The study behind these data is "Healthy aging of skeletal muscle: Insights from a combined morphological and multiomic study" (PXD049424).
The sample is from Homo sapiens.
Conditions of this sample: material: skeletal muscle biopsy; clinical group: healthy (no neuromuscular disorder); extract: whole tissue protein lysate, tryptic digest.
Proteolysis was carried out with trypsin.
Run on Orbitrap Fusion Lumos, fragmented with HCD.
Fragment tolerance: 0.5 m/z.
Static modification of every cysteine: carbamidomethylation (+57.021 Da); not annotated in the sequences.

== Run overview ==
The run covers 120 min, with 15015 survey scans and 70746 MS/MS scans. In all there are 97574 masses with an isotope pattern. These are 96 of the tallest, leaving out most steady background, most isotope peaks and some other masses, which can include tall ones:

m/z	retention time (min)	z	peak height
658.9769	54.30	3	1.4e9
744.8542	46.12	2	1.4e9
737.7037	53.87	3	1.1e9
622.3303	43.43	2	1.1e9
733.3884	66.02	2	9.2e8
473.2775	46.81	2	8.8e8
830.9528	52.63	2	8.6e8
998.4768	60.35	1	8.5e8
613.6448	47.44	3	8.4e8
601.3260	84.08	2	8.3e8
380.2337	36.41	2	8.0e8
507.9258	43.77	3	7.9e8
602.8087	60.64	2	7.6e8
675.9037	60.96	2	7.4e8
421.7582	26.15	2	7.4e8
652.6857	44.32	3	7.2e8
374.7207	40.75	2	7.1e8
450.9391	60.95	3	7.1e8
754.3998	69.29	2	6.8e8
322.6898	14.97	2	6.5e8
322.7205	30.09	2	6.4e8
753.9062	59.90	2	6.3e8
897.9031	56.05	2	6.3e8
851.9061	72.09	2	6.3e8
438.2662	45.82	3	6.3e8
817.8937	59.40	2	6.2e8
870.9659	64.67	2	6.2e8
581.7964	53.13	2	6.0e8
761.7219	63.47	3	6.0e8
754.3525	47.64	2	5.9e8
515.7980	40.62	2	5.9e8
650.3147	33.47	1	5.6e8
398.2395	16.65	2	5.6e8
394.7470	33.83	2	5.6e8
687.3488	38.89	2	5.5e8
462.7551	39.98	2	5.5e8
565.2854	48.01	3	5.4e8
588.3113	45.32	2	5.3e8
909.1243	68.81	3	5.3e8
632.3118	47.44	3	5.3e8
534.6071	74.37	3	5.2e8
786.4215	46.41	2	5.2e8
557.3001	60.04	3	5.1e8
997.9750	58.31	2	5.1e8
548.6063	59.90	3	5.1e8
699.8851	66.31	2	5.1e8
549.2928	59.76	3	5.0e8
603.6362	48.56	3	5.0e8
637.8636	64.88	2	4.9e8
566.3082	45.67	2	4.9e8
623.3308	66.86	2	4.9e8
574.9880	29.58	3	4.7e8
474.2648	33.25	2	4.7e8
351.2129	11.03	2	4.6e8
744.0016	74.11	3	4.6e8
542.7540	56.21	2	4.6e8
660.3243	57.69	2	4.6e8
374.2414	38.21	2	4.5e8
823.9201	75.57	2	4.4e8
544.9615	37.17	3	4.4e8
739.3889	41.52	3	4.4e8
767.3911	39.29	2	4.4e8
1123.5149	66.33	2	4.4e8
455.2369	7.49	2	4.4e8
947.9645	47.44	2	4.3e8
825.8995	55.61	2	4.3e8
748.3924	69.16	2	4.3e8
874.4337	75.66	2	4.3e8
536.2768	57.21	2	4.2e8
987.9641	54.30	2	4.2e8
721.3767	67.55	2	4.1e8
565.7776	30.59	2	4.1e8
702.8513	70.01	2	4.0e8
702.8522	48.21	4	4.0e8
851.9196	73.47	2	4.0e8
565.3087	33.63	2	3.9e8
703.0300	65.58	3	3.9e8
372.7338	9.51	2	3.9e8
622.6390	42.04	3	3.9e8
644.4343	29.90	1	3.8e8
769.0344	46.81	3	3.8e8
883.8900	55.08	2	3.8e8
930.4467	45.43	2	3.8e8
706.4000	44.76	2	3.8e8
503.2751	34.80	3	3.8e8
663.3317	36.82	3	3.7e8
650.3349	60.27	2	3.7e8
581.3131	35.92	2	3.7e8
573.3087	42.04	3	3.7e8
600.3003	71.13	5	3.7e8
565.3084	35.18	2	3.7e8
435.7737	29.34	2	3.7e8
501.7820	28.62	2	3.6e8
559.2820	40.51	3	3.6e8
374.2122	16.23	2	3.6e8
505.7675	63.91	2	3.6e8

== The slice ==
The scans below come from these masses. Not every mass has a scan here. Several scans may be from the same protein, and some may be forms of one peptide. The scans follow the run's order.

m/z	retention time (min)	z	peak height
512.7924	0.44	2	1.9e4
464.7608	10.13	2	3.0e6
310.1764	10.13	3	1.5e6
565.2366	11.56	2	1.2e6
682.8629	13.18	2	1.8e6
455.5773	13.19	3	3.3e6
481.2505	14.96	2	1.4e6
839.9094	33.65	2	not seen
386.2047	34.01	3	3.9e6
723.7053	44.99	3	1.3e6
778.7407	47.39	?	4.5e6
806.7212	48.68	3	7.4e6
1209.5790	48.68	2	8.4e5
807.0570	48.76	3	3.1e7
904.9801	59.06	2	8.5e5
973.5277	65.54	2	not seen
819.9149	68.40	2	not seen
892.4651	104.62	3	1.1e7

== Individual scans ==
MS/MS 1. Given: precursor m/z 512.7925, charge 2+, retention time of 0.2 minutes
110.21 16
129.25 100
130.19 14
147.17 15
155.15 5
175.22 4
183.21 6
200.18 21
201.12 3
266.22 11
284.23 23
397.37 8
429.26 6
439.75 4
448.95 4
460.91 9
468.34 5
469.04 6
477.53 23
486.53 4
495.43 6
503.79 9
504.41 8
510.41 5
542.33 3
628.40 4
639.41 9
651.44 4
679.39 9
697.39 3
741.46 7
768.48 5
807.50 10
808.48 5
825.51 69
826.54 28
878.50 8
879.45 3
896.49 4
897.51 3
Explained peaks:
| m/z | ion |
|---|---|
| 129.25 | y1-H2O |
| 825.51 | y7 |
| 826.54 | y7 M+1 |
| 284.23 | y2 |
| 477.53 | y8++ |
| 200.18 | b2 |
| 110.21 | imm. H |
| 147.17 | y1 |
| 266.22 | y2-H2O |
| 807.50 | y7-H2O |
| 503.79 | precursor-H2O++ |
| 639.41 | y5 |
| 878.50 | b8 |
| 397.37 | y3 |
| 741.46 | b7 |
| 183.21 | b2-NH3 |
| 468.34 | y8-H2O++ |
| 510.41 | y4 |
| 768.48 | y6 |
| 628.40 | b6 |
| 439.75 | b8++ |
| 879.45 | b8 M+1 |
Best hit: AKGEEIIHK
Probability correct: 0.99
Source protein: Nebulin (NEB, P20929)

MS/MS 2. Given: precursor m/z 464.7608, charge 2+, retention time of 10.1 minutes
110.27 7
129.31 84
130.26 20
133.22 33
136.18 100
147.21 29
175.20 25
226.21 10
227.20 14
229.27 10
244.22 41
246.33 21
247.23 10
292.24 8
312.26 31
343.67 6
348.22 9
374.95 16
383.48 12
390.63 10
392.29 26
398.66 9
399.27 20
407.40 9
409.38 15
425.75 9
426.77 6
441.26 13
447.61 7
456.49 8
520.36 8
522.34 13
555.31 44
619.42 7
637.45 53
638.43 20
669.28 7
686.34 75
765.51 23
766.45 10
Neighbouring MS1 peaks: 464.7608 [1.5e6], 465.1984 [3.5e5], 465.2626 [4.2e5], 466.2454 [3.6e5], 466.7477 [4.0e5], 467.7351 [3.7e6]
Explained peaks:
| m/z | ion |
|---|---|
| 637.45 | y5 |
| 147.21 | y1 |
| 392.29 | y3-NH3 |
| 765.51 | y6 |
| 246.33 | y2 |
| 638.43 | y5 M+1 |
| 409.38 | y3 |
| 522.34 | y4 |
| 383.48 | y6++ |
| 229.27 | y2-NH3 |
| 766.45 | y6 M+1 |
| 407.40 | b3 |
| 292.24 | b2 |
| 520.36 | b4 |
| 619.42 | y5-H2O |
Best hit: YKDLYVK
Probability correct: 0.99
Source protein: Nebulin (NEB, P20929)

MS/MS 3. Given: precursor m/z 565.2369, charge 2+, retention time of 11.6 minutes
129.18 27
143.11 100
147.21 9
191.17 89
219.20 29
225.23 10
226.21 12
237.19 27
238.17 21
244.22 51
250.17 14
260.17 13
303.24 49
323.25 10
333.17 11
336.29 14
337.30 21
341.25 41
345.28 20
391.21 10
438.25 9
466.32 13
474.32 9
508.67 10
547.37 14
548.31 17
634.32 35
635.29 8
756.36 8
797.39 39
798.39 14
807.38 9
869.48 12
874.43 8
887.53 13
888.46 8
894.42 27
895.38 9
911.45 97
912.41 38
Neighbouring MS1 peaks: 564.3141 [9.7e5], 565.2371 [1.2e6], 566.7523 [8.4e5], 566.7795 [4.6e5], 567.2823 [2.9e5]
Explained peaks:
| m/z | ion |
|---|---|
| 911.45 | y7 |
| 191.17 | a2 |
| 244.22 | y2 |
| 797.39 | y6 |
| 912.41 | y7 M+1 |
| 634.32 | y5 |
| 219.20 | b2 |
| 129.18 | y1-H2O |
| 894.42 | y7-NH3 |
| 345.28 | y3 |
| 798.39 | y6 M+1 |
| 226.21 | y2-H2O |
| 333.17 | b3 |
| 474.32 | y4 |
| 895.38 | y7-NH3 M+1 |
| 147.21 | y1 |
| 635.29 | y5 M+1 |
Best hit: SMNYCETPK
Probability correct: 0.99
Source protein: Nebulin (NEB, P20929)

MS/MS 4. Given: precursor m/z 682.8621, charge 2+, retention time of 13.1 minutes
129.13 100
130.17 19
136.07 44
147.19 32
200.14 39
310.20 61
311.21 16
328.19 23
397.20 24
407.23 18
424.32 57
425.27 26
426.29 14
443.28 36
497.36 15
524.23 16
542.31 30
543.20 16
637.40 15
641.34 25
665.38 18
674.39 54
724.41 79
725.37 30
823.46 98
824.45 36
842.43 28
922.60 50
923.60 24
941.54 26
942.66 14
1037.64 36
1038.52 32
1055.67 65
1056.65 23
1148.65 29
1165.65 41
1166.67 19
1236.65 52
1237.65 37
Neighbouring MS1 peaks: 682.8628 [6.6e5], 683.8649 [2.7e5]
Explained peaks:
| m/z | ion |
|---|---|
| 129.13 | y1-H2O |
| 823.46 | y7 |
| 724.41 | y6 |
| 1055.67 | b10 |
| 310.20 | y2 |
| 424.32 | y3 |
| 1236.65 | y11 |
| 922.60 | y8 |
| 136.07 | imm. Y |
| 1165.65 | y10 |
| 200.14 | b2 |
| 1237.65 | y11 M+1 |
| 1037.64 | y9 |
| 443.28 | b4 |
| 824.45 | y7 M+1 |
| 147.19 | y1 |
| 725.37 | y6 M+1 |
| 542.31 | b5 |
| 1148.65 | y10-NH3 |
| 842.43 | b8 |
| 941.54 | b9 |
| 641.34 | b6 |
| 923.60 | y8 M+1 |
| 328.19 | b3 |
| 1056.65 | b10 M+1 |
| 1166.67 | y10 M+1 |
| 407.23 | y3-NH3 |
| 524.23 | b5-H2O |
| 637.40 | y5 |
| 942.66 | b9 M+1 |
Best hit: KAQDVVSNVNYK
Probability correct: 0.99
Source protein: Nebulin (NEB, P20929)

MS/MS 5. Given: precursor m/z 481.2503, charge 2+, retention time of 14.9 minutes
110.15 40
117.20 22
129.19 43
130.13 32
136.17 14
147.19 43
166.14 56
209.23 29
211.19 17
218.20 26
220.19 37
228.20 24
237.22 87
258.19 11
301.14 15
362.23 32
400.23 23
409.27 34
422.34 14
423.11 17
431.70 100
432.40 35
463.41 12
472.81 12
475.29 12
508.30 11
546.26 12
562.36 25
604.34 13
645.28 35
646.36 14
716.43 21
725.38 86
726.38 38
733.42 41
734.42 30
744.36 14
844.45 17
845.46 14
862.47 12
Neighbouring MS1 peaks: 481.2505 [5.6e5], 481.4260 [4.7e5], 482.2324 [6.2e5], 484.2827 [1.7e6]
Explained peaks:
| m/z | ion |
|---|---|
| 431.70 | y7++ |
| 237.22 | b2 |
| 725.38 | y6 |
| 147.19 | y1 |
| 129.19 | y1-H2O |
| 110.15 | imm. H |
| 726.38 | y6 M+1 |
| 645.28 | b5 |
| 209.23 | a2 |
| 218.20 | y2 |
| 562.36 | y5 |
| 400.23 | b3 |
| 716.43 | a6 |
| 844.45 | y7-H2O |
| 646.36 | b5 M+1 |
| 744.36 | b6 |
| 136.17 | imm. Y |
| 862.47 | y7 |
Best hit: VHYMNVAK
Probability correct: 0.99
Source protein: Nebulin (NEB, P20929)

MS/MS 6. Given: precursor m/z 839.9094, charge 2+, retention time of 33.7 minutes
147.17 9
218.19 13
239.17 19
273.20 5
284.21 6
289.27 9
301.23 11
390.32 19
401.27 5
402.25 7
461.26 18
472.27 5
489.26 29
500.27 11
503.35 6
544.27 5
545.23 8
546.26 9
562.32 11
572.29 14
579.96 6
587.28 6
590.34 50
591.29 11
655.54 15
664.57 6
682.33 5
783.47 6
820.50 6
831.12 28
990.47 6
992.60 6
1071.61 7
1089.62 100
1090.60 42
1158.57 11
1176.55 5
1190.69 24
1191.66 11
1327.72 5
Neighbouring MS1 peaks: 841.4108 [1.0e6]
Explained peaks:
| m/z | ion |
|---|---|
| 1089.62 | y11 |
| 590.34 | b5 or y6 |
| 1090.60 | y11 M+1 |
| 489.26 | b4 |
| 831.12 | precursor-H2O++ |
| 1190.69 | y12 |
| 390.32 | y4 |
| 461.26 | a4 |
| 655.54 | y13-H2O++ |
| 572.29 | b5-H2O |
| 218.19 | y2 |
| 1158.57 | b11-H2O |
| 1191.66 | y12 M+1 |
| 562.32 | a5 |
| 147.17 | y1 |
| 289.27 | y3 |
| 545.23 | y11++ or b10++ |
| 992.60 | y10 |
| 664.57 | y13++ |
| 990.47 | b9 |
| 503.35 | y5 |
| 820.50 | y8 |
| 472.27 | b4-NH3 |
| 1327.72 | y13 |
| 1176.55 | b11 |
Best hit: TSYHTPGDMVSITAAK
Probability correct: 0.99
Source protein: Nebulin (NEB, P20929)

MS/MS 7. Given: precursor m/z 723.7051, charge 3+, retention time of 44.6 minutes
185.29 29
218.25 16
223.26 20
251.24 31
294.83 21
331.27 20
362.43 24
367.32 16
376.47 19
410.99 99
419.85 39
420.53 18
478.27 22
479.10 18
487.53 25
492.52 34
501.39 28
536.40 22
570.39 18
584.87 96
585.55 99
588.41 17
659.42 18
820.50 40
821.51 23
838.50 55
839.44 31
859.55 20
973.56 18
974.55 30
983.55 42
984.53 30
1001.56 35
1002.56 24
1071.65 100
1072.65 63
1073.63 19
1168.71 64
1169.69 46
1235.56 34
Explained peaks:
| m/z | ion |
|---|---|
| 1071.65 | y10 |
| 584.87 | y11++ |
| 1168.71 | y11 |
| 1072.65 | y10 M+1 |
| 838.50 | b7 |
| 1169.69 | y11 M+1 |
| 983.55 | b8-H2O |
| 820.50 | b7-H2O |
| 419.85 | b7++ |
| 1001.56 | b8 |
| 839.44 | b7 M+1 |
| 251.24 | b2 |
| 974.55 | y9 |
| 984.53 | b8-H2O M+1 |
| 501.39 | b4 |
| 1002.56 | b8 M+1 |
| 821.51 | b7-H2O M+1 |
| 536.40 | y10++ |
| 294.83 | b5++ |
| 223.26 | a2 |
| 859.55 | y8 |
| 331.27 | y3 |
| 376.47 | b6++ |
| 570.39 | b5-H2O |
| 973.56 | a8 |
| 659.42 | y6 |
| 588.41 | b5 |
| 218.25 | y2 |
| 367.32 | b9+++ or b6-H2O++ |
Best hit: HILHSYSYPPDSINVDLAK
Probability correct: 0.99
Source protein: Nebulin (NEB, P20929)

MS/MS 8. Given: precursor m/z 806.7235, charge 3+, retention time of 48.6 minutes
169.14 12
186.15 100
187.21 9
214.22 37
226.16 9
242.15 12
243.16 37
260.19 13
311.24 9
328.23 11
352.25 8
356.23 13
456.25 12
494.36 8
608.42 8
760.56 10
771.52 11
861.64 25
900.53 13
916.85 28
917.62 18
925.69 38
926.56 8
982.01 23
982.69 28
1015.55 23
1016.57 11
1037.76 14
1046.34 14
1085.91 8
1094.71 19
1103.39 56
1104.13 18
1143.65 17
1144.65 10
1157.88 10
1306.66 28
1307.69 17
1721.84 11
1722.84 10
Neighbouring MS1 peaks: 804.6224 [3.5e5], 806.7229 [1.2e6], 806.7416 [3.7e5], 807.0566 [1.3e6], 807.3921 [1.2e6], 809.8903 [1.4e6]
Explained peaks:
| m/z | ion |
|---|---|
| 186.15 | a2 |
| 1103.39 | y18++ |
| 925.69 | y15++ |
| 214.22 | b2 |
| 243.16 | y2-NH3 |
| 1306.66 | y10 |
| 861.64 | y14++ |
| 1015.55 | y8 |
| 982.01 | y16++ |
| 1307.69 | y10 M+1 |
| 1143.65 | y9 |
| 1046.34 | y17++ |
| 260.19 | y2 |
| 900.53 | y7 |
| 456.25 | b4 |
| 1016.57 | y8 M+1 |
| 771.52 | y6 |
| 328.23 | b3 |
| 1721.84 | y14 |
| 1144.65 | y9 M+1 |
| 760.56 | y12++ |
| 1722.84 | y14 M+1 |
| 311.24 | b3-NH3 |
| 494.36 | y4 |
| 608.42 | y5 |
Best hit: NVNQIQSDNVYKDEYNSFLK
Probability correct: 0.99
Source protein: Nebulin (NEB, P20929)

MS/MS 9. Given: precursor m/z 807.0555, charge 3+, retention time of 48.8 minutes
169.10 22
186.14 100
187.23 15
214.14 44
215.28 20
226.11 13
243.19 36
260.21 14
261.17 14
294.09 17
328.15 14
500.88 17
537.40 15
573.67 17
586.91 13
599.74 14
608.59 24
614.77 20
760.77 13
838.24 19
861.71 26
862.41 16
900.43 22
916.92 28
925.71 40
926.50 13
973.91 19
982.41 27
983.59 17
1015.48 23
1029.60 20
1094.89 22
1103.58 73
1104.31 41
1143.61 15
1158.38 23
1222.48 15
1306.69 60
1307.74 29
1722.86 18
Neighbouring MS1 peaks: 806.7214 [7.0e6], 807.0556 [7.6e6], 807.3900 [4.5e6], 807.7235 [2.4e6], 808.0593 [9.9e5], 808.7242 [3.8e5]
Against scan 8, this peptide measures about 1.00 Da heavier. The peaks in common include scan 8's y7, y8, y9, y10, y14++, y15++, y16++ and y18++.
Explained peaks:
| m/z | ion |
|---|---|
| 186.14 | a2 |
| 1103.58 | y18++ |
| 1306.69 | y10 |
| 214.14 | b2 |
| 925.71 | y15++ |
| 243.19 | y2-NH3 |
| 1307.74 | y10 M+1 |
| 916.92 | y15-H2O++ |
| 982.41 | y16++ |
| 861.71 | y14++ |
| 1015.48 | y8 |
| 900.43 | y7 |
| 1722.86 | y14 |
| 1143.61 | y9 |
| 328.15 | b3 |
| 260.21 | y2 |
| 760.77 | y12++ or b13++ |
Best hit: NVNQIQSDN[+0.9840]VYKDEYNSFLK
Probability correct: 0.80
Also possible: NVNQIQ[+0.9840]SDNVYKDEYNSFLK 0.10
Too few site-determining ions to place the modification firmly.
Source protein: Nebulin (NEB, P20929)

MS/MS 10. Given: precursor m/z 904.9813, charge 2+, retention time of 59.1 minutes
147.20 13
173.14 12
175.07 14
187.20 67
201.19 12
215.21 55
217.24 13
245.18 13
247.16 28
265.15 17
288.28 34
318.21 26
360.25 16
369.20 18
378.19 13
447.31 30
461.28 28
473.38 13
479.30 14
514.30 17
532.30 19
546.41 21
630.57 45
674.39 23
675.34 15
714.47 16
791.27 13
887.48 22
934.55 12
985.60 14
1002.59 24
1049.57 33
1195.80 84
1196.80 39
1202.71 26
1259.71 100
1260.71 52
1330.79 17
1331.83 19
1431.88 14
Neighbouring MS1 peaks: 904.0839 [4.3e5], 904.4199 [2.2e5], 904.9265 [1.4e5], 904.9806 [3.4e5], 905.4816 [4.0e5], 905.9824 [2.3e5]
Explained peaks:
| m/z | ion |
|---|---|
| 1259.71 | y11 |
| 187.20 | a2 |
| 215.21 | b2 |
| 1260.71 | y11 M+1 |
| 630.57 | y11++ |
| 1049.57 | y9 |
| 447.31 | y4 |
| 461.28 | b4-H2O |
| 674.39 | y6 |
| 546.41 | y5 |
| 532.30 | b5-H2O |
| 1330.79 | y12 |
| 360.25 | b3-H2O |
| 1431.88 | y13 |
| 479.30 | b4 |
| 147.20 | y1 |
| 378.19 | b3 |
| 201.19 | y2-NH3 |
| 934.55 | y8 |
Best hit: TIYTAPLDM[+15.9949]LQVTQAK
Probability correct: 0.99
Source protein: Nebulin (NEB, P20929)

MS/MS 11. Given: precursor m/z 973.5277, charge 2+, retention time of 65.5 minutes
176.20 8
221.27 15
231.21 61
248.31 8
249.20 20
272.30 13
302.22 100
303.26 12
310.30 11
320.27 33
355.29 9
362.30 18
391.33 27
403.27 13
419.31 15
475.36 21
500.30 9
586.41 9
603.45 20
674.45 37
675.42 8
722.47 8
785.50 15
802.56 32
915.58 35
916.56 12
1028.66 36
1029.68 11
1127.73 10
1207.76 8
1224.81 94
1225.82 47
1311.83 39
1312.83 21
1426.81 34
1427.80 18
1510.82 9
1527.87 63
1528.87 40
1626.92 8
Explained peaks:
| m/z | ion |
|---|---|
| 302.22 | b3-H2O |
| 1224.81 | y11 |
| 1527.87 | y14 |
| 231.21 | b2-H2O |
| 1225.82 | y11 M+1 |
| 1528.87 | y14 M+1 |
| 1311.83 | y12 |
| 674.45 | y6 |
| 1028.66 | y9 |
| 915.58 | y8 |
| 1426.81 | y13 |
| 320.27 | b3 |
| 802.56 | y7 |
| 391.33 | a4 |
| 475.36 | y4 |
| 1312.83 | y12 M+1 |
| 603.45 | y5 |
| 249.20 | b2 |
| 362.30 | y3 |
| 1427.80 | y13 M+1 |
| 785.50 | y7-NH3 |
| 221.27 | a2 |
| 419.31 | b4 |
| 916.56 | y8 M+1 |
| 1029.68 | y9 M+1 |
| 1127.73 | y10 |
| 586.41 | y5-NH3 |
| 1510.82 | y14-NH3 |
| 675.42 | y6 M+1 |
| 248.31 | y2 |
| 1207.76 | y11-NH3 |
| 1626.92 | y15 |
| 722.47 | b7 |
Best hit: FTAVTDSPVLLQAQLNTK
Probability correct: 0.90
Source protein: Nebulin (NEB, P20929)

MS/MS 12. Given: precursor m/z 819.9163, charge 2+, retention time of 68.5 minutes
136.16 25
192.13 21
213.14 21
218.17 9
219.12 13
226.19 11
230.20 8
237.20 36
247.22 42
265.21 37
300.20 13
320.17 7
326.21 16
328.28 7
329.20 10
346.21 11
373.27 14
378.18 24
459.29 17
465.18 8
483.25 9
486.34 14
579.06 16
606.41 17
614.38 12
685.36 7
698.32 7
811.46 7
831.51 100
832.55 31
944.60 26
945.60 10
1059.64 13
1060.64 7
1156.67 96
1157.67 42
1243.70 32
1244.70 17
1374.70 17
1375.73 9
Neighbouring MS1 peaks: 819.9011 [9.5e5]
Explained peaks:
| m/z | ion |
|---|---|
| 831.51 | y7 |
| 1156.67 | y10 |
| 1157.67 | y10 M+1 |
| 247.22 | b2-H2O |
| 265.21 | b2 |
| 237.20 | a2 |
| 1243.70 | y11 |
| 832.55 | y7 M+1 |
| 944.60 | y8 |
| 378.18 | b3-H2O |
| 459.29 | y4 |
| 1374.70 | y12 |
| 606.41 | y5 |
| 1244.70 | y11 M+1 |
| 579.06 | y10++ |
| 1059.64 | y9 |
| 346.21 | y3 |
| 329.20 | y3-NH3 |
| 945.60 | y8 M+1 |
| 1375.73 | y12 M+1 |
| 483.25 | b4 |
| 218.17 | y2 |
| 465.18 | b4-H2O |
| 1060.64 | y9 M+1 |
| 328.28 | y3-H2O |
Best hit: YTMSPDLPQFLQAK
Probability correct: 0.99
Source protein: Nebulin (NEB, P20929)

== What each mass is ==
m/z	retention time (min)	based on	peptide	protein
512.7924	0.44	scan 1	AKGEEIIHK	NEB
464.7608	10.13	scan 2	YKDLYVK	NEB
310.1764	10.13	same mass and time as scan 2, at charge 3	YKDLYVK	NEB
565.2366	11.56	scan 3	SMNYCETPK	NEB
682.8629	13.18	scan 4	KAQDVVSNVNYK	NEB
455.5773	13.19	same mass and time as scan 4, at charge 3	KAQDVVSNVNYK	NEB
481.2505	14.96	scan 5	VHYMNVAK	NEB
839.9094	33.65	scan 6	TSYHTPGDMVSITAAK	NEB
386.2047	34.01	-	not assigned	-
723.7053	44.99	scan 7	HILHSYSYPPDSINVDLAK	NEB
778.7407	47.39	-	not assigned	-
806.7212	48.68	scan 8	NVNQIQSDNVYKDEYNSFLK	NEB
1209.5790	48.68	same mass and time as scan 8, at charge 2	NVNQIQSDNVYKDEYNSFLK	NEB
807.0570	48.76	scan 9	NVNQIQSDN[+0.9840]VYKDEYNSFLK (site uncertain)	NEB
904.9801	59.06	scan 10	TIYTAPLDM[+15.9949]LQVTQAK	NEB
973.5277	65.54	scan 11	FTAVTDSPVLLQAQLNTK	NEB
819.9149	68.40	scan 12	YTMSPDLPQFLQAK	NEB
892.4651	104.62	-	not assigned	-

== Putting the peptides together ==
- Scans 1, 2, 3, 4, 5, 6, 7, 8, 9, 10, 11 and 12: 11 peptides of Nebulin (NEB, P20929). These scans cover residues 646-654, 669-675, 749-766, 891-906, 919-937, 1019-1027, 1112-1119, 1151-1162, 1272-1285, 1379-1394 and 1426-1445 of its 8525 residues.